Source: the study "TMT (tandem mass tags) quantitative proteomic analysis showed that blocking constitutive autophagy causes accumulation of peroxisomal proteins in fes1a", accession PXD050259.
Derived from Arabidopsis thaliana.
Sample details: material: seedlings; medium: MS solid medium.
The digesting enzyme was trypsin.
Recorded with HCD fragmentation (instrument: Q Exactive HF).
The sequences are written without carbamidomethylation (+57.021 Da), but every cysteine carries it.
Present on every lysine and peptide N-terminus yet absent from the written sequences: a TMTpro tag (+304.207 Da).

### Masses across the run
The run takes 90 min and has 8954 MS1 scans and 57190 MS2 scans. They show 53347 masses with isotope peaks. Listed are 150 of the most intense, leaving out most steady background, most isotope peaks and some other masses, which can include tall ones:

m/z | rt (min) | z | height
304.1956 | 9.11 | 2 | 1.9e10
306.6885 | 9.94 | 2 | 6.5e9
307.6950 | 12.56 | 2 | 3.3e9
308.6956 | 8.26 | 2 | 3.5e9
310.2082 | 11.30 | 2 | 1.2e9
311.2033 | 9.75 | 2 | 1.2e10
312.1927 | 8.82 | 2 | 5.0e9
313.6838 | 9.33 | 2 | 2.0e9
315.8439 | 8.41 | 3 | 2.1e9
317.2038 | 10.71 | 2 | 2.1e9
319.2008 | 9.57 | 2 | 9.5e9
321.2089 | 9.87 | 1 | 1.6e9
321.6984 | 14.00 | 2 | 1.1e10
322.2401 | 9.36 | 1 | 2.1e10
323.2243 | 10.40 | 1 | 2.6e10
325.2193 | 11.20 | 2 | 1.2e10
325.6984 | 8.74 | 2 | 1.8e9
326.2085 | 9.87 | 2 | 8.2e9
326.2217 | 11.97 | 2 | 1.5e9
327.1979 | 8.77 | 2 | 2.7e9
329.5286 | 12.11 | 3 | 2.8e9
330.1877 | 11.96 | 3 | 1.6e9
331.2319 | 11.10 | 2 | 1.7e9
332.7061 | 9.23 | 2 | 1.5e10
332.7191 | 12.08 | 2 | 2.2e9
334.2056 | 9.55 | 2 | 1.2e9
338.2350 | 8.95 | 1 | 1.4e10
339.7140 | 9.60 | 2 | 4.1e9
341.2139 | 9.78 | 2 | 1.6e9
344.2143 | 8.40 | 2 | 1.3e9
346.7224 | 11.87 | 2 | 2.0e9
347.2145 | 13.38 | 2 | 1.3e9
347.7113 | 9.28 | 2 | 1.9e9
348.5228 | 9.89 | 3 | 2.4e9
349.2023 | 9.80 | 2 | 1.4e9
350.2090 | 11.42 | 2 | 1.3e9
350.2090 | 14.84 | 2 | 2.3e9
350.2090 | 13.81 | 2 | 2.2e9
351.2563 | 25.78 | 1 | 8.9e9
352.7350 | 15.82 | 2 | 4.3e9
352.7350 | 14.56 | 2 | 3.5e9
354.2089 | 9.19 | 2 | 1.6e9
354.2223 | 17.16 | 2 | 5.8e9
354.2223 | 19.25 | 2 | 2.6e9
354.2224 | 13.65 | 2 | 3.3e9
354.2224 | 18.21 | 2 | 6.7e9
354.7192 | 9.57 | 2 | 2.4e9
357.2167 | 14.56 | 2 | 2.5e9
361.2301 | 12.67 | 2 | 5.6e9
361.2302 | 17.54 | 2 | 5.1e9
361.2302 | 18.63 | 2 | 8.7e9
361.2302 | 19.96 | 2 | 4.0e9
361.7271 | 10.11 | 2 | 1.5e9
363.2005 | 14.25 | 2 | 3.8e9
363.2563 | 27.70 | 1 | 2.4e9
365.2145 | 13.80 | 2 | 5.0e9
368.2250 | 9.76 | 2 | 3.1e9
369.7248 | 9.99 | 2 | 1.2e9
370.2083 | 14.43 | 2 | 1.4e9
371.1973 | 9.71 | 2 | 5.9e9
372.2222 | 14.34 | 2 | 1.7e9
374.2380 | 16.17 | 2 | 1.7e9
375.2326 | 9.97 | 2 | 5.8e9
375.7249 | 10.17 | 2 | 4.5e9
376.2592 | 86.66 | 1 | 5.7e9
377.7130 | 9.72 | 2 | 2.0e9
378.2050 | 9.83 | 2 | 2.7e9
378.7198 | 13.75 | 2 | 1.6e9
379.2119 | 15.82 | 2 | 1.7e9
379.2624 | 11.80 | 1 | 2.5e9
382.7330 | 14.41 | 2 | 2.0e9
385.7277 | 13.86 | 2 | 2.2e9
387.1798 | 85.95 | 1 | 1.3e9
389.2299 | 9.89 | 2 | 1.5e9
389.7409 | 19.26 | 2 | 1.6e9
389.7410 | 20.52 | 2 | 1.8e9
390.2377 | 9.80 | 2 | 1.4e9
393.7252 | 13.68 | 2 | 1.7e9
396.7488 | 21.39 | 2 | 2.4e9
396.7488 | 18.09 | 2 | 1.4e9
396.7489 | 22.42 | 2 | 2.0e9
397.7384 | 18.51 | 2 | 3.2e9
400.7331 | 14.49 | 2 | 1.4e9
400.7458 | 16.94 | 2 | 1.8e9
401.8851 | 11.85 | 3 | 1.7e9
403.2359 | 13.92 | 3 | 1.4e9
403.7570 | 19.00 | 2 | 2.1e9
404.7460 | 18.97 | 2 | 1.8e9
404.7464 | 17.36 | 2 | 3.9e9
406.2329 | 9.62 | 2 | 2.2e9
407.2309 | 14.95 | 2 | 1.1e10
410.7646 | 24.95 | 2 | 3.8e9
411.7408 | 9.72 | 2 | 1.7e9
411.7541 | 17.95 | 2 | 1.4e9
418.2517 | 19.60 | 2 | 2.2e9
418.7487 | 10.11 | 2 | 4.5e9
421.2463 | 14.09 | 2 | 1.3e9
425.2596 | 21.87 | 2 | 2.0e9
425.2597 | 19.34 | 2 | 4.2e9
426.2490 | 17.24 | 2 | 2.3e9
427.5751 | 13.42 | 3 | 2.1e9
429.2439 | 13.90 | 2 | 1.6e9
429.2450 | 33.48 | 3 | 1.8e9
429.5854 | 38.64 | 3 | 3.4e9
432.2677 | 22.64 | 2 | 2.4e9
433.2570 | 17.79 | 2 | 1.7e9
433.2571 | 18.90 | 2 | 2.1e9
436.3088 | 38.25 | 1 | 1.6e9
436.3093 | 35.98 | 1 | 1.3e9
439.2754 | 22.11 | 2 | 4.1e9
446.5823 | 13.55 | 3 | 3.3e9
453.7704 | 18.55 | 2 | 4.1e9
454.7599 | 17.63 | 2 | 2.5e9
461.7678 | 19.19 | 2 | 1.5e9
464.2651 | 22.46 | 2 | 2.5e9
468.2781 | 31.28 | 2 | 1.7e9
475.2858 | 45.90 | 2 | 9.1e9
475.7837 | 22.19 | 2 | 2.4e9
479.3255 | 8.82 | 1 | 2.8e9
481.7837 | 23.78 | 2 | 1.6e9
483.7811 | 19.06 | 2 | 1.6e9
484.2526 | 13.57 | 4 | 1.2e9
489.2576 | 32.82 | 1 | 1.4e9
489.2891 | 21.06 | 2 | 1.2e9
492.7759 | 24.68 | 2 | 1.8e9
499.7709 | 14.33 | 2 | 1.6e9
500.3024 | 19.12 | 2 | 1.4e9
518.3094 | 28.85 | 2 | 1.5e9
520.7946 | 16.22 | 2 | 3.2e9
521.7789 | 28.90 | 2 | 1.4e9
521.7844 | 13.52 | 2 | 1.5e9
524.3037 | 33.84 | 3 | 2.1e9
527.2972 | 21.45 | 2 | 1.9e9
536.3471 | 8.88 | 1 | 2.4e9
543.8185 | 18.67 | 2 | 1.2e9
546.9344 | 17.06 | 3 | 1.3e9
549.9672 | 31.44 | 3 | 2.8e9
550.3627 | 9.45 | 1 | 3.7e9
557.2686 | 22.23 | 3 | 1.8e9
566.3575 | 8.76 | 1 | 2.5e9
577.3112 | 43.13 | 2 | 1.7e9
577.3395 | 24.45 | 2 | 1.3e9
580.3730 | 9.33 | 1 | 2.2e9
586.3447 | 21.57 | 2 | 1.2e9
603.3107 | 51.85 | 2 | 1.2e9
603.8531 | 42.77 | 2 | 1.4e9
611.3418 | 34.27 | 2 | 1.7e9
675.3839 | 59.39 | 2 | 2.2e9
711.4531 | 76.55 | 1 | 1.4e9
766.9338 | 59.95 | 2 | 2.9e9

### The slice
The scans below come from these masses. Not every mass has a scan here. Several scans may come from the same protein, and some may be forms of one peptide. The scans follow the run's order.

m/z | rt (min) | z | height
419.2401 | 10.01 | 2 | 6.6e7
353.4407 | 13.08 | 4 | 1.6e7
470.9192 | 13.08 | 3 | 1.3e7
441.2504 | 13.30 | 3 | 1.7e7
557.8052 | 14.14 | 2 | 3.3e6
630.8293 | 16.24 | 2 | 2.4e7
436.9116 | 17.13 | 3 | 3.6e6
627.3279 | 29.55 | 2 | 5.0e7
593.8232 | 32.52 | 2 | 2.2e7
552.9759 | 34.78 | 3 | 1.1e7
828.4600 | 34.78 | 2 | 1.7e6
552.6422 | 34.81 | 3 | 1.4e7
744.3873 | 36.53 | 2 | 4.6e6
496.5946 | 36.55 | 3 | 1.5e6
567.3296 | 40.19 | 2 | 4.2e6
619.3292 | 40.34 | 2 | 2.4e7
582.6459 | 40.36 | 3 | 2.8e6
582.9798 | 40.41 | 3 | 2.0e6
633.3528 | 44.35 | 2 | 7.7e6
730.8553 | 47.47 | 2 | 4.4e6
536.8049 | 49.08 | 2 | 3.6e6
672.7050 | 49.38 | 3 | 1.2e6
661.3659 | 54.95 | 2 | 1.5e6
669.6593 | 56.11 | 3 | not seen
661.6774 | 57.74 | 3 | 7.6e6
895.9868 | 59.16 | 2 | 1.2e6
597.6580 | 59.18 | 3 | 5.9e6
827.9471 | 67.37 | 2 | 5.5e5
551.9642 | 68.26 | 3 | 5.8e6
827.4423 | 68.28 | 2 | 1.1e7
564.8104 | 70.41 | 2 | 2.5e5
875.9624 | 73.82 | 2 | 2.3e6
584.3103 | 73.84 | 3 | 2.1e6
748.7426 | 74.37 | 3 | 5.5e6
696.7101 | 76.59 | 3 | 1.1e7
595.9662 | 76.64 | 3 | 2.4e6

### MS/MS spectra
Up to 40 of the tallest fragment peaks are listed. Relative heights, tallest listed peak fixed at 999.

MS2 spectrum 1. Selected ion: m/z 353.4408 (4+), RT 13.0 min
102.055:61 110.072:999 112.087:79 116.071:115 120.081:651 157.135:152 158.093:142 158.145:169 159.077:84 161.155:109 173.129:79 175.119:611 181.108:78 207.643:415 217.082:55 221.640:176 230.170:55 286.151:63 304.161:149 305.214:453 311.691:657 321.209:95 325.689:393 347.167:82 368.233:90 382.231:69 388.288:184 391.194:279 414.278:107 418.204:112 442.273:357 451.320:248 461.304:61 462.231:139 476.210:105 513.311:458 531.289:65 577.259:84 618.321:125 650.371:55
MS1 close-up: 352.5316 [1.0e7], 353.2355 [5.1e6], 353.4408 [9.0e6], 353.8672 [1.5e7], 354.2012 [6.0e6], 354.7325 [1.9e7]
Candidate: HAHIADASER - 99%
Matched peaks:
Imm-H 110.07
y1 175.12
b2 513.31
intact tag 305.21
b3 2+ 325.69
b1 442.27
y3 391.19
b1 2+ 221.64
y2 304.16
y1-NH3 158.09
y4 462.23
a1 414.28
y5 577.26
internal AS 159.08
Imm-R-NH3 112.09
b4 2+ 382.23
y2-H2O 286.15
Imm-E 102.06
internal SE 217.08
b3 650.37

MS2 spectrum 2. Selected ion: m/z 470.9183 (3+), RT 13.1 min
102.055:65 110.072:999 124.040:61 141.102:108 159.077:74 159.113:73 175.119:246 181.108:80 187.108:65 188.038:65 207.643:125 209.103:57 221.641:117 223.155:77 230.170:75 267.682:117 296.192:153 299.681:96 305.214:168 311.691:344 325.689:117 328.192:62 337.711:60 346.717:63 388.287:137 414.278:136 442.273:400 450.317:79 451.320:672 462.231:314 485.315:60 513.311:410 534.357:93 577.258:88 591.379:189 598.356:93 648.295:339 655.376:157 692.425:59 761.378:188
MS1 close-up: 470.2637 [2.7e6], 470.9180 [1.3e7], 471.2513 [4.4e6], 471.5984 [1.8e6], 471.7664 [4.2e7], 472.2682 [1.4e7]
The same neutral mass as scan 1, at another charge and at about the same time. Recurring here: that scan's b1, b1 2+, b2, b3 2+, y1, y4 and y5.
Candidate: HAHIADASER - 99%
Matched peaks:
Imm-H 110.07
b2 513.31
b1 442.27
y6 648.30
y4 462.23
y1 175.12
y7 761.38
intact tag 305.21
a1 414.28
b3 2+ 325.69
b1 2+ 221.64
y5 577.26
internal AH-CO 181.11
internal AS 159.08
Imm-E 102.06
a2 485.32
internal AH 209.10

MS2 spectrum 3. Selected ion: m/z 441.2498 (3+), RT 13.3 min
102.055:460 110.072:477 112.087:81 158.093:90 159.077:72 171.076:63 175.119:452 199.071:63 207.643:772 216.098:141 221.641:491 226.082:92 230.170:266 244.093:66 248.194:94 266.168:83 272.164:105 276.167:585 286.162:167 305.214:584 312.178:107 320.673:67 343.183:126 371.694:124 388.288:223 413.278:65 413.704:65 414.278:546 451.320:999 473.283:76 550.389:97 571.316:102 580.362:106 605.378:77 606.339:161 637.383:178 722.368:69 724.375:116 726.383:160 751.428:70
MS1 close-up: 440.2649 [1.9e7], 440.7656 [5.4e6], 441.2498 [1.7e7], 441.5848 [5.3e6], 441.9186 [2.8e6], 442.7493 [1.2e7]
Candidate: HEGGEGK - 60%; HEGGGEK - 25%; other - 15%
These differ by one swap of neighbours.
Matched peaks (top candidate):
y1 451.32
intact tag 305.21
a1 414.28
b1 2+ 221.64
Imm-H 110.07
Imm-E 102.06
y3 637.38
b2 2+ 286.16
b4 2+ 343.18
b2 571.32
internal EGG-H2O 226.08
y5 751.43
internal EGG 244.09

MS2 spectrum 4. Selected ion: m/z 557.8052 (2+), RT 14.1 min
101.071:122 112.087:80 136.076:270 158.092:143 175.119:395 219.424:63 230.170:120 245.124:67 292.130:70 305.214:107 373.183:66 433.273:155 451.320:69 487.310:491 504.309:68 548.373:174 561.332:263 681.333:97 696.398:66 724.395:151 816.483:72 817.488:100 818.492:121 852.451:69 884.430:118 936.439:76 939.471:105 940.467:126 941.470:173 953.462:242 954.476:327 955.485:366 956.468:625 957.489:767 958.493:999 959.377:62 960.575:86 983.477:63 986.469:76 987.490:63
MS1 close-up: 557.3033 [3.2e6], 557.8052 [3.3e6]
Candidate: QAGYQSR isolated at M+1 - 99%
Matched peaks:
y1 175.12
Imm-Y 136.08
b3 561.33
b1 433.27
b4 724.40
y1-NH3 158.09
Imm-Q 101.07
intact tag 305.21
y6 681.33
Imm-R-NH3 112.09
internal AGY 292.13
b5 852.45
b2 504.31
y2-NH3 245.12
a4 696.40
y3-NH3 373.18

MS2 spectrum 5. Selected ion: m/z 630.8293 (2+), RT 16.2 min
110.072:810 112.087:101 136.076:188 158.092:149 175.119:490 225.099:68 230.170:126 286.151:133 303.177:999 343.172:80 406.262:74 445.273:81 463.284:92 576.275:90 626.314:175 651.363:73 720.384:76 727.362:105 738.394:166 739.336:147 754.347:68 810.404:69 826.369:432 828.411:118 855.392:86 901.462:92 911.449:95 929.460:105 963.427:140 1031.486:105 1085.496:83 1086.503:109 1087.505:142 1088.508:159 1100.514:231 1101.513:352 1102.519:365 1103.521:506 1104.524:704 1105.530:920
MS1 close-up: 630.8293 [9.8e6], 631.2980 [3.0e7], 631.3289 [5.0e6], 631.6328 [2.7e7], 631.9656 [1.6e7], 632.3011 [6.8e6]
Candidate: TTGSSYNAR - 99%
Matched peaks:
y1 175.12
Imm-Y 136.08
b5 738.39
y1-NH3 158.09
Imm-R-NH3 112.09
b6 901.46
y8 855.39
y3-NH3 343.17
b5-H2O 720.38
b1 406.26
b4 651.36
y7 754.35

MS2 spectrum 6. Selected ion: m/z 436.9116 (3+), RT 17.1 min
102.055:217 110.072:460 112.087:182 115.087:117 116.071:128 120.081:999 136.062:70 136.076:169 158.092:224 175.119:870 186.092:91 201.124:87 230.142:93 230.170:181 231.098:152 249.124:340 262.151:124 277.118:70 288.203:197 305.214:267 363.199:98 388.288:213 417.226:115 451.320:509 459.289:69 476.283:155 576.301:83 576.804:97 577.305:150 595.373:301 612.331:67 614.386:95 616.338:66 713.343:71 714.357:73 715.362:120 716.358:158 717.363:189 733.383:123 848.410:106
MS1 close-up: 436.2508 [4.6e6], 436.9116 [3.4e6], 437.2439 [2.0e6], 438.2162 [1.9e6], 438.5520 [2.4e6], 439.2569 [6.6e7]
Candidate: RDGAELSTR - 99%
Matched peaks:
y1 175.12
intact tag 305.21
y1-NH3 158.09
Imm-E 102.06
Imm-R-NH3 112.09
y7-NH3 716.36
y4 476.28
y7 733.38
b5 2+ 417.23
y8 848.41
y3 363.20
b3-NH3 616.34

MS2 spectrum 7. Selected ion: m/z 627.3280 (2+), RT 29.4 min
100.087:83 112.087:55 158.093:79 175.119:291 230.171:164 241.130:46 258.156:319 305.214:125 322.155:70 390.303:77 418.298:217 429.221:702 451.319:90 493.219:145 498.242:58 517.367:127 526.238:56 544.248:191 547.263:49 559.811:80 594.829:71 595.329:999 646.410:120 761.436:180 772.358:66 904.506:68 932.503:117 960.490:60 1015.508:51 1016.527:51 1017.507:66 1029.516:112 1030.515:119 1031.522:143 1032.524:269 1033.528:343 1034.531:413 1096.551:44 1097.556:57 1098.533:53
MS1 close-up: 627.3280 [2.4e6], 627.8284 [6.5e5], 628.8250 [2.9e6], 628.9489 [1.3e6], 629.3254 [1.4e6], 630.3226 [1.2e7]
Candidate: LVEN[Deamidated]GNM[Oxidation]R - 99%
Matched peaks:
precursor-CH4SO 2+ 595.33
y4-CH4SO 429.22
y2-CH4SO 258.16
y1 175.12
b1 418.30
y5-CH4SO 544.25
b4 761.44
y4 493.22
b2 517.37
intact tag 305.21
b3 646.41
b6 932.50
y1-NH3 158.09
a1 390.30
y2 322.16
a6 904.51
y7-CH4SO 772.36
Imm-R-NH3 112.09

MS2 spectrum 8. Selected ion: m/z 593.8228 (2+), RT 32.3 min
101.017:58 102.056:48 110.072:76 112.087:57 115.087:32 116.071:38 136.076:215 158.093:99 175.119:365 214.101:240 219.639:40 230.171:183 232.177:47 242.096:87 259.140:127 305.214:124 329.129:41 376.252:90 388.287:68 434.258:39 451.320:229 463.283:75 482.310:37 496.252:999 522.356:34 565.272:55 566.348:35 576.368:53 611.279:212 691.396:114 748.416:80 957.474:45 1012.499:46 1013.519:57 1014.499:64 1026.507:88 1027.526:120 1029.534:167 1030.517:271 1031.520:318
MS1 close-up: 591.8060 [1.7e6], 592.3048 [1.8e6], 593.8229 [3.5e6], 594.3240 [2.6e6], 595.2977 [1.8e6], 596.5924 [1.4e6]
Candidate: ASLN[Deamidated]GYTR - 99%
Matched peaks:
y4 496.25
y1 175.12
Imm-Y 136.08
y5 611.28
y2-NH3 259.14
intact tag 305.21
b4 691.40
y1-NH3 158.09
b1 376.25
b5 748.42
b2 463.28
Imm-R-NH3 112.09
b3 576.37

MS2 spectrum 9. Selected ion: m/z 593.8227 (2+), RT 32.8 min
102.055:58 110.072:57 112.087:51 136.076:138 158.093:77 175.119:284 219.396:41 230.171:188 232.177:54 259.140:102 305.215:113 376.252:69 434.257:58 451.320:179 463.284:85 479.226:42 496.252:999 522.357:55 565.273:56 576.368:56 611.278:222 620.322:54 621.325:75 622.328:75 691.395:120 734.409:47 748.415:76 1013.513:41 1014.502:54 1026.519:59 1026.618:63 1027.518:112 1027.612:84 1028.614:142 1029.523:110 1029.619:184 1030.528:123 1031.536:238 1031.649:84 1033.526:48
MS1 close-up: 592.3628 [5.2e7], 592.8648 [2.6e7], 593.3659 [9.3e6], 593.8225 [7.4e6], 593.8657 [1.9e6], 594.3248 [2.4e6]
The same precursor as scan 8. Shared peaks include that scan's b1, b2, b3, b4, b5, y1, y4 and y5.
Candidate: ASLN[Deamidated]GYTR - 99%
Matched peaks:
y4 496.25
y1 175.12
y5 611.28
Imm-Y 136.08
b4 691.40
intact tag 305.22
y2-NH3 259.14
b2 463.28
y1-NH3 158.09
b5 748.42
b1 376.25
b3 576.37
Imm-R-NH3 112.09
y4-NH3 479.23

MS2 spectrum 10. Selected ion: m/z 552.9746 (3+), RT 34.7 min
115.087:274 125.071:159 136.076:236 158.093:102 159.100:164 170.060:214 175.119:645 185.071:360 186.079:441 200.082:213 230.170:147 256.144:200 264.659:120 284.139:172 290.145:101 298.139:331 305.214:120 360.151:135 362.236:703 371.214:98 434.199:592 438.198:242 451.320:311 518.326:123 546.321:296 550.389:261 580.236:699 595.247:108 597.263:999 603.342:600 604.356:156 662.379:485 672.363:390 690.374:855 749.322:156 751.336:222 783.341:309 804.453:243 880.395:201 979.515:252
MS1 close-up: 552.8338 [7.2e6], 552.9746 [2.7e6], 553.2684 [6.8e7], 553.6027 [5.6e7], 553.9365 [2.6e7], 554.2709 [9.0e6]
Candidate: PGSGSGSESRK - 25%; EAVDDTAGAAK isolated at M+1 - 15%; other - 60%
Another sequence also explains some of the peaks.
Matched peaks (top candidate):
b5 690.37
b4 603.34
a5 662.38
b5-H2O 672.36
y1 451.32
b3 546.32
a3 518.33
intact tag 305.21

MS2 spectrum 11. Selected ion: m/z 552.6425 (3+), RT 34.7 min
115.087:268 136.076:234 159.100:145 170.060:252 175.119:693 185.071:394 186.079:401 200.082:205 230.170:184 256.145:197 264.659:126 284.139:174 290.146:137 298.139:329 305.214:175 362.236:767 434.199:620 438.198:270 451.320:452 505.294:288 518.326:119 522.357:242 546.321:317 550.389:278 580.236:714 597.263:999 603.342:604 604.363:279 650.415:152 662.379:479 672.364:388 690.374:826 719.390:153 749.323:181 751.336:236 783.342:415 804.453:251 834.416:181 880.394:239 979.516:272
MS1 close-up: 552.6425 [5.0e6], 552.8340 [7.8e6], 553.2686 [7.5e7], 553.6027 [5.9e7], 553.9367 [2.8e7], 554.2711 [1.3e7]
Candidate: EAVDDTAGAAK - 90%
Matched peaks:
y1 451.32
b2 505.29
b3 604.36
y2 522.36
b5 834.42
intact tag 305.21
b4 719.39
y4 650.42

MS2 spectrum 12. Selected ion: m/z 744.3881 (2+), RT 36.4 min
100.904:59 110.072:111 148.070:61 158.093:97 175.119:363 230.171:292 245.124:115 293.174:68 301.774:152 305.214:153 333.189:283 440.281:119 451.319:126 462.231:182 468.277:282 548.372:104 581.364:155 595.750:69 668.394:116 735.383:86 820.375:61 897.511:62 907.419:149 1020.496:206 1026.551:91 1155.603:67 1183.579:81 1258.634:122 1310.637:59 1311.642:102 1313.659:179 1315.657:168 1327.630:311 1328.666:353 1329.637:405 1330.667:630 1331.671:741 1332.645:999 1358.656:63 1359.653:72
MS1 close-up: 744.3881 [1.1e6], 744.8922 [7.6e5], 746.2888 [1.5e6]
Candidate: YLSTQEEASR - 99%
Matched peaks:
y1 175.12
y3 333.19
b1 468.28
y9 1020.50
y4 462.23
b9 1313.66
b2 581.36
intact tag 305.21
y8 907.42
a1 440.28
b3 668.39
y2-NH3 245.12
y1-NH3 158.09
b6 1026.55
precursor-H2O 2+ 735.38
b7 1155.60
b5 897.51
y7 820.38

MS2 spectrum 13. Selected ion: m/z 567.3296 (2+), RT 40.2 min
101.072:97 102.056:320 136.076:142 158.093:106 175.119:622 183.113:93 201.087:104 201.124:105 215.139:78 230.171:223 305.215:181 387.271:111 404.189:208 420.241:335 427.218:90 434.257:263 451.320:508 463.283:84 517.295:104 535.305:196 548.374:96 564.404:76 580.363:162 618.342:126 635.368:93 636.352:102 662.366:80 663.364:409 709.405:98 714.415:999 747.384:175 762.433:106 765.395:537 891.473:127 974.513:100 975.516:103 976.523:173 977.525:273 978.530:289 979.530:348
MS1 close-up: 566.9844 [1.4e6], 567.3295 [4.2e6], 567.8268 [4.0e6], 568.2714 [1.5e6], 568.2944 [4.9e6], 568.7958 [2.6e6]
Candidate: DPTEVIR - 65%; other - 35%
Matched peaks:
y6 714.42
y1 175.12
b1 420.24
Imm-E 102.06
intact tag 305.22
b4 747.38
b3 618.34
y3 387.27
y1-NH3 158.09
b2 517.30
internal PTEV 427.22
Another precursor seems to contribute: ETQVEVEEK (3+, m/z 566.99): y1 451.32, b2 535.31, y2 580.36, b3 663.36, y3 709.41, b4 762.43, b5 891.47

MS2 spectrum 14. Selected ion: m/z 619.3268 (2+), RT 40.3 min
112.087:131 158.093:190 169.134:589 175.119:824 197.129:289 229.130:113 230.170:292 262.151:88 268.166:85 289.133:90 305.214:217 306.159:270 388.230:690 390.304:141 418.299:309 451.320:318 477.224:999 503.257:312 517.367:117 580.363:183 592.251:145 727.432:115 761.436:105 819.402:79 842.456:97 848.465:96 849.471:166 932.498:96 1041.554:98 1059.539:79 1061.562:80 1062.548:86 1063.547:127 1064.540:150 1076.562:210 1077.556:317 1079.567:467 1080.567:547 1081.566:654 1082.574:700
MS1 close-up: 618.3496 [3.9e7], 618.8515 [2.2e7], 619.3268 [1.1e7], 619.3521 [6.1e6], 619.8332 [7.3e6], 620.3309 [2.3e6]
Compared with scan 7, this peptide measures about 16.00 Da lighter. Recurring here: scan 7's b1, b2, b4, b6 and y1. Moved by the same mass: scan 7's y2 to 306.16, y4 to 477.22.
Candidate: LVEN[Deamidated]GNMR - 99%
Matched peaks:
y4 477.22
y1 175.12
b1 418.30
y2 306.16
intact tag 305.21
y1-NH3 158.09
y5 592.25
a1 390.30
Imm-R-NH3 112.09
b7 1063.55
b2 517.37
b4 761.44
b6 932.50
y2-NH3 289.13

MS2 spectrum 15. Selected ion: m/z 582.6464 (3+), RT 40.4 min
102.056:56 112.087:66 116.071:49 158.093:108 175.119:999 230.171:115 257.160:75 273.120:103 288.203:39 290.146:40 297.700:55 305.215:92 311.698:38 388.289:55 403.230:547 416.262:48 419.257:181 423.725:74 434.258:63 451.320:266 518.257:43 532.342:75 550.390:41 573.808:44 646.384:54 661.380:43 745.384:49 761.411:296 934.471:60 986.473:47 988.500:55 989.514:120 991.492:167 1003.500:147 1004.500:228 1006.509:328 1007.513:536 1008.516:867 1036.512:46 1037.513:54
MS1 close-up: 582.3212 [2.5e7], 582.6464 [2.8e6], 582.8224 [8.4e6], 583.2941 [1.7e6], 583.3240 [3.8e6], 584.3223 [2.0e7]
Candidate: ELNEM[Oxidation]SDGVK - 45%; other - 55%
Matched peaks:
y1 451.32
intact tag 305.22
b1 434.26
Imm-E 102.06
b3 661.38
y2 550.39

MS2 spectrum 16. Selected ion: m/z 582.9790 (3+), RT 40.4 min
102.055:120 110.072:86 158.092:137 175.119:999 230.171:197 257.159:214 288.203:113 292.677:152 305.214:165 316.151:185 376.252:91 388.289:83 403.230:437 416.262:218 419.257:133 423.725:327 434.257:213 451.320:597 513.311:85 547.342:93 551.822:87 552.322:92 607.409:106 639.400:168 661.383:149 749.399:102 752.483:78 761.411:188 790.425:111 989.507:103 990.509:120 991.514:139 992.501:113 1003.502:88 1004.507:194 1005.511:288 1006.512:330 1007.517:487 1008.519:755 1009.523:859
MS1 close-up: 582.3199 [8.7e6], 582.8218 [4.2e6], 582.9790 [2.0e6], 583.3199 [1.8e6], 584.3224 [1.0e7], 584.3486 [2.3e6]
Candidate: ELNEM[Oxidation]SDGVK isolated at M+1 - 80%; other - 20%
Matched peaks:
y1 451.32
b1 434.26
intact tag 305.21
b3 661.38
Imm-E 102.06
b4 790.43
y3 607.41
b2 547.34

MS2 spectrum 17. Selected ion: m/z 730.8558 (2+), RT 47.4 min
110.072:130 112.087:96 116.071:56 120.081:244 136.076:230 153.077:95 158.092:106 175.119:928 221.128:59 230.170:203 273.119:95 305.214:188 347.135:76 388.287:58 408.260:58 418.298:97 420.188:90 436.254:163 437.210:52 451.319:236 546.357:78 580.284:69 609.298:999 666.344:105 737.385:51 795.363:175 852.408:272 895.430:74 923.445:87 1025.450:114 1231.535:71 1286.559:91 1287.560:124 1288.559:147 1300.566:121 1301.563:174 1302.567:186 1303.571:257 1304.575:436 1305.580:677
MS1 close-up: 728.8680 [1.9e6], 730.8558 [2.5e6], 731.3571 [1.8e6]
Candidate: MTEADATFDR - 99%
Matched peaks:
y5 609.30
y1 175.12
b5 852.41
Imm-F 120.08
intact tag 305.21
y7 795.36
b1 436.25
y9 1025.45
y1-NH3 158.09
b3 666.34
Imm-R-NH3 112.09
y2-NH3 273.12
y3-NH3 420.19
b6 923.45
a1 408.26
y3 437.21
b4 737.39

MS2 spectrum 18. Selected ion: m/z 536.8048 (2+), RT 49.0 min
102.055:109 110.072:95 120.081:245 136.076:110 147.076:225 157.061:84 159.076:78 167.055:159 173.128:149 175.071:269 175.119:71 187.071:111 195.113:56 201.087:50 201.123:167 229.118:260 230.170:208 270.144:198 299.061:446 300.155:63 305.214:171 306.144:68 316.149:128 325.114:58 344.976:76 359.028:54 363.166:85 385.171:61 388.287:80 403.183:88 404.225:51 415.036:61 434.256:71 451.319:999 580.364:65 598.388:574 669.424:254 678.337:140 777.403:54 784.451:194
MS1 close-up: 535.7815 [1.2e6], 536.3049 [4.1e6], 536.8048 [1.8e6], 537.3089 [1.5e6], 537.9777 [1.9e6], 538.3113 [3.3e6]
Candidate: no reliable match

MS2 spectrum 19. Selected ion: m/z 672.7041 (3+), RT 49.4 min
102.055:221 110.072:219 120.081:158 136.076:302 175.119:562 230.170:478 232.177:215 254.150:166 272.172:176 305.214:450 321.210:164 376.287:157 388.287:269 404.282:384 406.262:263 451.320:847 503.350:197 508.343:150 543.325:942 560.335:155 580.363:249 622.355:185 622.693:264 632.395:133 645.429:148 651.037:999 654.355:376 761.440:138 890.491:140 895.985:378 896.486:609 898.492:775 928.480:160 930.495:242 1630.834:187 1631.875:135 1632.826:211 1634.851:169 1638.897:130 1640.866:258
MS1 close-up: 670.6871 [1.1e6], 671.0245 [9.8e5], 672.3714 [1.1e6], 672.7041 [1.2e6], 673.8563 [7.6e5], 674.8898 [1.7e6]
Candidate: VVEEEM[Oxidation]ERIEK isolated at M+1 - 99%
Matched peaks:
precursor-CH4SO 3+ 651.04
y1 451.32
intact tag 305.21
b1 404.28
y2 580.36
Imm-E 102.06
b2 503.35
a1 376.29
b5 890.49
b4 761.44
b3 632.40

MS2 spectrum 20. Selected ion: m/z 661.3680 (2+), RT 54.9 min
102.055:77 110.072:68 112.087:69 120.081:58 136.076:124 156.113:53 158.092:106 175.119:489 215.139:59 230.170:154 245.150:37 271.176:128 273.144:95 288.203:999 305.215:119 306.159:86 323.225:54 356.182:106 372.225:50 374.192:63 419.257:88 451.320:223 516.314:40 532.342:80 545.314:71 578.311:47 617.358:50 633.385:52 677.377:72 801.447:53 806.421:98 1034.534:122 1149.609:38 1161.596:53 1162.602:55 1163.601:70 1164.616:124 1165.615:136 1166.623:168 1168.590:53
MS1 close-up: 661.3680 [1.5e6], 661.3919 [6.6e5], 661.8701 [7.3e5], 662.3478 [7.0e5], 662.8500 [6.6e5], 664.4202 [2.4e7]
Candidate: SEGVELDLR - 99%
Matched peaks:
y2 288.20
y1 175.12
y2-NH3 271.18
b7 1034.53
intact tag 305.22
y1-NH3 158.09
b5 806.42
Imm-E 102.06
b4 677.38
Imm-R-NH3 112.09
y7 801.45
b3 578.31
y4 516.31

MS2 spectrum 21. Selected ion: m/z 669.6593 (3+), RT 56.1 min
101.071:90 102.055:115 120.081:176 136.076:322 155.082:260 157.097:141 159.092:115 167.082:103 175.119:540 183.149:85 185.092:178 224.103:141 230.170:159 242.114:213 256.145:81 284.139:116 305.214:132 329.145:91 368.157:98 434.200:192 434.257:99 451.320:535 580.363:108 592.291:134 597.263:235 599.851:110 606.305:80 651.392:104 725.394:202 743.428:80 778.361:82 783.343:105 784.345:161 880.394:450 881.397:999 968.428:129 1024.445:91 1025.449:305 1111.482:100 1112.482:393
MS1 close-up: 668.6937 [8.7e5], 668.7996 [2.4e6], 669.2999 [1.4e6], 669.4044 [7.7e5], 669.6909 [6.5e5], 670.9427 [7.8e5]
Candidate: DGDWSCASVPPAVADR - 90%
Matched peaks:
y1 175.12
y7 725.39
b3 592.29
intact tag 305.21
Imm-W 159.09

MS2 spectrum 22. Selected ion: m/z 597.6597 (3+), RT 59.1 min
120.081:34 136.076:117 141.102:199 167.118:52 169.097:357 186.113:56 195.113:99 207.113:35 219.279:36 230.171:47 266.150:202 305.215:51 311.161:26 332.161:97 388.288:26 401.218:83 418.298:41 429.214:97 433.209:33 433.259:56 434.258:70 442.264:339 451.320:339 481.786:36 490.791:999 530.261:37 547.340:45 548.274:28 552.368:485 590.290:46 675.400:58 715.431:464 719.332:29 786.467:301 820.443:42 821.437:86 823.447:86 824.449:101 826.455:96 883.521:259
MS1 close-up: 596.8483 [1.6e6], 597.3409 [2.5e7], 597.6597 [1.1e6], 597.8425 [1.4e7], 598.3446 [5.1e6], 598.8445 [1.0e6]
Candidate: EIQIGNLEASEQR - 90%
Matched peaks:
b1 434.26
b3 675.40
intact tag 305.22
y5 590.29
b2 547.34
y6 719.33

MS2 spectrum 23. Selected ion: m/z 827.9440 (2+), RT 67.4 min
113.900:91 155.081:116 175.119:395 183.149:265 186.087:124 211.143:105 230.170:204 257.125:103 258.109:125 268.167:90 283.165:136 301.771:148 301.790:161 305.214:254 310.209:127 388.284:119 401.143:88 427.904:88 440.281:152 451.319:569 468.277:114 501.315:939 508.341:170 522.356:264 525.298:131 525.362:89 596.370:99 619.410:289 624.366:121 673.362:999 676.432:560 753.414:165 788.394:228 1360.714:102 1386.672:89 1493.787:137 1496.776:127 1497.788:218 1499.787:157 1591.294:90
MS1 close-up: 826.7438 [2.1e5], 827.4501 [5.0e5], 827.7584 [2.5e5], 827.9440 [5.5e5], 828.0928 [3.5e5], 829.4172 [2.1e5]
Candidate: YGVELDGDGLGVR isolated at M+1 - 99%
Matched peaks:
y7 673.36
y5 501.32
y1 175.12
intact tag 305.21
y8 788.39
b4 753.41
a1 440.28
b2 525.30
b3 624.37
b1 468.28
a3 596.37

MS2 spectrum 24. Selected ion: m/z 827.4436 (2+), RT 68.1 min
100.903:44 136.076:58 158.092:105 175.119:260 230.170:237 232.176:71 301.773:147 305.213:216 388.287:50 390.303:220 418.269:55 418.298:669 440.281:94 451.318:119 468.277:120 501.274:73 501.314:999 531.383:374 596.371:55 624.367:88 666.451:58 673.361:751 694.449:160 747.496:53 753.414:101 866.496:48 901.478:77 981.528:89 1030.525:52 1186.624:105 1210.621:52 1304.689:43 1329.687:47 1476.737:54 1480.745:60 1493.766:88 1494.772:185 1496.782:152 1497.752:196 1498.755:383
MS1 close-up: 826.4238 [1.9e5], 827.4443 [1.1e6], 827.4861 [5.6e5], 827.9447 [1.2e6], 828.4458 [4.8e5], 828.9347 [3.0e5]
Candidate: YGVELDGDGLGVR - 99%
Matched peaks:
y5 501.31
y7 673.36
y1 175.12
intact tag 305.21
b1 468.28
y1-NH3 158.09
y12 1186.62
b4 753.41
a1 440.28
b6 981.53
b3 624.37
y9 901.48
Imm-Y 136.08
a3 596.37
y10 1030.53
b5 866.50

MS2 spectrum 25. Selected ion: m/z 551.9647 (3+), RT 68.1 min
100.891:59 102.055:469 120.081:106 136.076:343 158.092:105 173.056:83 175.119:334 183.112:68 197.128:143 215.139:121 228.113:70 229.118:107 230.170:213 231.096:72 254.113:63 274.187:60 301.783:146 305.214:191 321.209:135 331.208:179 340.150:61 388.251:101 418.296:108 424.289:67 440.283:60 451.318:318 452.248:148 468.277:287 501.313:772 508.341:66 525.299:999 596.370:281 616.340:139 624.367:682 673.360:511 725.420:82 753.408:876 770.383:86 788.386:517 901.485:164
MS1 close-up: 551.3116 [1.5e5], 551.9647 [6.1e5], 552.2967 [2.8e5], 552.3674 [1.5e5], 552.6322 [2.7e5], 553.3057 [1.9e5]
The same neutral mass as scan 24, at another charge and at about the same time. Shared peaks include scan 24's b1, b3, b4, y1, y5 and y7.
Candidate: YGVELDGDGLGVR - 99%
Matched peaks:
b2 525.30
b4 753.41
y5 501.31
b3 624.37
y8 788.39
y7 673.36
Imm-E 102.06
Imm-Y 136.08
y1 175.12
b1 468.28
a3 596.37
intact tag 305.21
y3 331.21
y6 616.34
internal VE 229.12
y1-NH3 158.09
y8-H2O 770.38
internal DG 173.06
y2 274.19
a1 440.28

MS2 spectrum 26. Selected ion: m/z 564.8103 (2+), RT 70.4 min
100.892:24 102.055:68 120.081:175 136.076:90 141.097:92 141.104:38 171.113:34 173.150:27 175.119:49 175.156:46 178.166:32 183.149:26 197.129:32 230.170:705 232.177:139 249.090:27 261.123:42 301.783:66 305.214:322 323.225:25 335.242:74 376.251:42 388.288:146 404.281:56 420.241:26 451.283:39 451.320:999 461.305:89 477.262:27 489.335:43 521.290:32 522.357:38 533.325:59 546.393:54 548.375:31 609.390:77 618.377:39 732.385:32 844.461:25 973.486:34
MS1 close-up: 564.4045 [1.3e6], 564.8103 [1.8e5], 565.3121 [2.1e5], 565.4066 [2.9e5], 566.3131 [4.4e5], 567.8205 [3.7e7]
Candidate: not identified

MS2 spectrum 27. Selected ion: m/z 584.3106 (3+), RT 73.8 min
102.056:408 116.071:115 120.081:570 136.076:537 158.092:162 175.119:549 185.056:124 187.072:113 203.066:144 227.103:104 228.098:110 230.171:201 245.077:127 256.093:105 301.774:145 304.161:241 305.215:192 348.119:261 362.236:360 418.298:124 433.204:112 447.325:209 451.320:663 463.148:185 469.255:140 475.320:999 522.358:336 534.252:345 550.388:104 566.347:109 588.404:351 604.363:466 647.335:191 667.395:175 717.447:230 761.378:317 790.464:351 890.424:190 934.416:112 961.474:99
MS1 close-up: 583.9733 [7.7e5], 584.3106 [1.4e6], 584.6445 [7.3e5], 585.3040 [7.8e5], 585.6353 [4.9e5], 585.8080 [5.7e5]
Candidate: GILSDAENLTEER - 99%
Matched peaks:
b2 475.32
y1 175.12
Imm-E 102.06
b1 362.24
b3 588.40
b5 790.46
y4 534.25
y6 761.38
y2 304.16
a2 447.33
intact tag 305.22
y5 647.34
y7 890.42
y1-NH3 158.09
internal SD 203.07
internal SD-H2O 185.06
internal DA 187.07
y3 433.20

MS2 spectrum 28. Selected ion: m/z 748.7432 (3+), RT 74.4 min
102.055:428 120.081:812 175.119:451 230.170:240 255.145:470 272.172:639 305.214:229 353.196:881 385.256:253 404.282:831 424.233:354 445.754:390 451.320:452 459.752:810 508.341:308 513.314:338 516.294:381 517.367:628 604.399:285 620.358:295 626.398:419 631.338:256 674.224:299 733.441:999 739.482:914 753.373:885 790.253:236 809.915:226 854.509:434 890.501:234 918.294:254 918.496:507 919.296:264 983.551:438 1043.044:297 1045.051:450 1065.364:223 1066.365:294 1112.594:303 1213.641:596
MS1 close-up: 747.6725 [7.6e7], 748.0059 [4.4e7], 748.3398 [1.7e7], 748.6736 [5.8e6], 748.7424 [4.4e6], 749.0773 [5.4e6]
Candidate: REDAAAITEEDLLQIPR - 99%
Matched peaks:
y6 739.48
b11 2+ 753.37
b3 2+ 353.20
b6 2+ 459.75
y2 272.17
y10 1213.64
b6 918.50
y2-NH3 255.15
y1 175.12
y8 983.55
y7 854.51
Imm-E 102.06
y5 626.40
b7 2+ 516.29
b5 2+ 424.23
y4 513.31
y9 1112.59
b9 2+ 631.34
y3 385.26
a6 890.50
intact tag 305.21
b12 2+ 809.92

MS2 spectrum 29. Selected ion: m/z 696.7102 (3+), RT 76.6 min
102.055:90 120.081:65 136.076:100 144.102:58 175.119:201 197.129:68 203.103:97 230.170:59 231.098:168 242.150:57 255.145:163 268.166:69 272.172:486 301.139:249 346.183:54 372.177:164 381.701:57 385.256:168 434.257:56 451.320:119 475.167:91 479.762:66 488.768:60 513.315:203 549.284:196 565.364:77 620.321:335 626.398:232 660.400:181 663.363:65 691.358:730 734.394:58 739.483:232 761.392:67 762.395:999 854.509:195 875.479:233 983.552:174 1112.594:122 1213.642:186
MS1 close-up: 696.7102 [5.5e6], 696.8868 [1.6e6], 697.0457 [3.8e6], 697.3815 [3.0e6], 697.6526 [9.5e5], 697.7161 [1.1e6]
Compared with scan 28, the neutral mass is about 156.10 Da lighter. Shared peaks include that scan's y3, y4, y5, y6, y7, y8, y9 and y10. Moved by the same mass: that scan's b6 to 762.40 (b5 here).
Candidate: EDAAAITEEDLLQIPR - 99%
Matched peaks:
b5 762.40
b4 691.36
y2 272.17
b3 620.32
b6 875.48
y5 626.40
y6 739.48
y4 513.32
y1 175.12
b2 549.28
y7 854.51
y10 1213.64
y8 983.55
internal TE 231.10
y3 385.26
y2-NH3 255.15
y9 1112.59
internal TE-CO 203.10
internal TEED 475.17
Imm-E 102.06
a4 663.36
internal LQ 242.15
b1 434.26

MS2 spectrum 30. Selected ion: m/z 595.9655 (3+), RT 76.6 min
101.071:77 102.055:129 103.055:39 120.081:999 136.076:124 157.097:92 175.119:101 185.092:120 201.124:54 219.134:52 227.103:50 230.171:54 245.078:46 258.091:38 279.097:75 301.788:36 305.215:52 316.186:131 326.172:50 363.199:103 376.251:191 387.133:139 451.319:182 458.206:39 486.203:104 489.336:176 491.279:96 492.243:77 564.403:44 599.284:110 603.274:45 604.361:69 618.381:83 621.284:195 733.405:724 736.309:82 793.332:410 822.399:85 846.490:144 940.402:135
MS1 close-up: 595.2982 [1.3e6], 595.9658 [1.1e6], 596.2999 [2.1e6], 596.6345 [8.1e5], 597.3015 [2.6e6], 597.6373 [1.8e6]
Candidate: ALEDLFGDEETSR - 99%
Matched peaks:
Imm-F 120.08
b4 733.41
y7 793.33
y5 621.28
b1 376.25
b2 489.34
b5 846.49
y8 940.40
Imm-E 102.06
y3 363.20
y1 175.12
b3 618.38
y6 736.31
y4 492.24
intact tag 305.22
internal ED 245.08
y5-H2O 603.27

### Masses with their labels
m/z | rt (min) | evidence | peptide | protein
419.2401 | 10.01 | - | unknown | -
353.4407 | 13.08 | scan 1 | HAHIADASER | KEU
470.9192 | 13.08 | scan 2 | HAHIADASER | KEU
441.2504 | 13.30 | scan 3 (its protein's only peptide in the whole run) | HEGGEGK (uncertain) | F28L22.3, if the peptide is right (rests on one peptide)
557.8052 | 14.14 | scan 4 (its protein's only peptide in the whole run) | QAGYQSR isolated at M+1 | At1g15480 (rests on one peptide)
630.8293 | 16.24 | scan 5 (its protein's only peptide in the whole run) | TTGSSYNAR | EXL2 (rests on one peptide)
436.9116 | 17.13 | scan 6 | RDGAELSTR | KEU
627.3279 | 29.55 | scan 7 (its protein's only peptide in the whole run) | LVEN[Deamidated]GNM[Oxidation]R | HHL1 (rests on one peptide)
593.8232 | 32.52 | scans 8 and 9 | ASLN[Deamidated]GYTR | SDR1
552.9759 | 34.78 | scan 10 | PGSGSGSESRK (only a guess) | -
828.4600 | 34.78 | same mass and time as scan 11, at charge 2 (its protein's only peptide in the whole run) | EAVDDTAGAAK | ADT2 (rests on one peptide)
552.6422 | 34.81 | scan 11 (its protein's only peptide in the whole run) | EAVDDTAGAAK | ADT2 (rests on one peptide)
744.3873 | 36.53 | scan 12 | YLSTQEEASR | KEU
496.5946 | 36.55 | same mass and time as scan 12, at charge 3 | YLSTQEEASR | KEU
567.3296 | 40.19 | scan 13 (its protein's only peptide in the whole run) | DPTEVIR (uncertain) | At1g01640 (Q7XA68), if the peptide is right (rests on one peptide)
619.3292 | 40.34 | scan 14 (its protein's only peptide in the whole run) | LVEN[Deamidated]GNMR | HHL1 (rests on one peptide)
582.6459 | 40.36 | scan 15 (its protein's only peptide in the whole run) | ELNEM[Oxidation]SDGVK (only a guess) | Diphthine--ammonia ligase (F4J3Q1), if the peptide is right (rests on one peptide)
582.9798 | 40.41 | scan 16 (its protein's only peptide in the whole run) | ELNEM[Oxidation]SDGVK isolated at M+1 (uncertain) | Diphthine--ammonia ligase (F4J3Q1), if the peptide is right (rests on one peptide)
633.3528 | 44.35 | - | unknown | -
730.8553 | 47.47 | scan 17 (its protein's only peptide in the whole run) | MTEADATFDR | Uncharacterized protein (A0A654FX26) (rests on one peptide)
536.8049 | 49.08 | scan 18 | unknown | -
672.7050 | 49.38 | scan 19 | VVEEEM[Oxidation]ERIEK isolated at M+1 | MLS
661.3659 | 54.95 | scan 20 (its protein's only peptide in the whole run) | SEGVELDLR | At1g15480 (rests on one peptide)
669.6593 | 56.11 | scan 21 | DGDWSCASVPPAVADR | MLS
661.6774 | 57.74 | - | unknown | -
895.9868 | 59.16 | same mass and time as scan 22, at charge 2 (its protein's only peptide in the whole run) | EIQIGNLEASEQR | ABCG32 (rests on one peptide)
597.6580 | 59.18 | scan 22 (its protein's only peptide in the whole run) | EIQIGNLEASEQR | ABCG32 (rests on one peptide)
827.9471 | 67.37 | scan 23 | YGVELDGDGLGVR isolated at M+1 | MLS
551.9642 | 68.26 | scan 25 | YGVELDGDGLGVR | MLS
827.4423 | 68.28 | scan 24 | YGVELDGDGLGVR | MLS
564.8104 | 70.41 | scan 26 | unknown | -
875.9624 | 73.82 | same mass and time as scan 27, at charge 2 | GILSDAENLTEER | SDR1
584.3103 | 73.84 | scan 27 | GILSDAENLTEER | SDR1
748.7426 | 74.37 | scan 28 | REDAAAITEEDLLQIPR | MLS
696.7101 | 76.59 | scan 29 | EDAAAITEEDLLQIPR | MLS
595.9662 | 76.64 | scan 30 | ALEDLFGDEETSR | KEU

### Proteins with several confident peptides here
- Scans 1, 2, 6, 12 and 30: 4 peptides of SNARE-interacting protein KEULE (KEU, Q9C5X3). These scans cover residues 167-179, 320-329, 350-358 and 419-428 of its 666 residues.
- Scans 4 and 20: 2 peptides of Pentatricopeptide repeat-containing protein At1g15480, mitochondrial (At1g15480, Q9XI21). These scans cover residues 324-332 and 532-538 of its 594 residues.
- Scans 8, 9 and 27: 2 peptides of (+)-neomenthol dehydrogenase (SDR1, Q9M2E2). These scans cover residues 179-191 and 225-232 of its 296 residues.
- Scans 19, 21, 23, 24, 25, 28 and 29: 5 peptides of Malate synthase (MLS, Q9LZC3). These scans cover residues 85-100, 410-426, 480-492 and 501-511 of its 562 residues.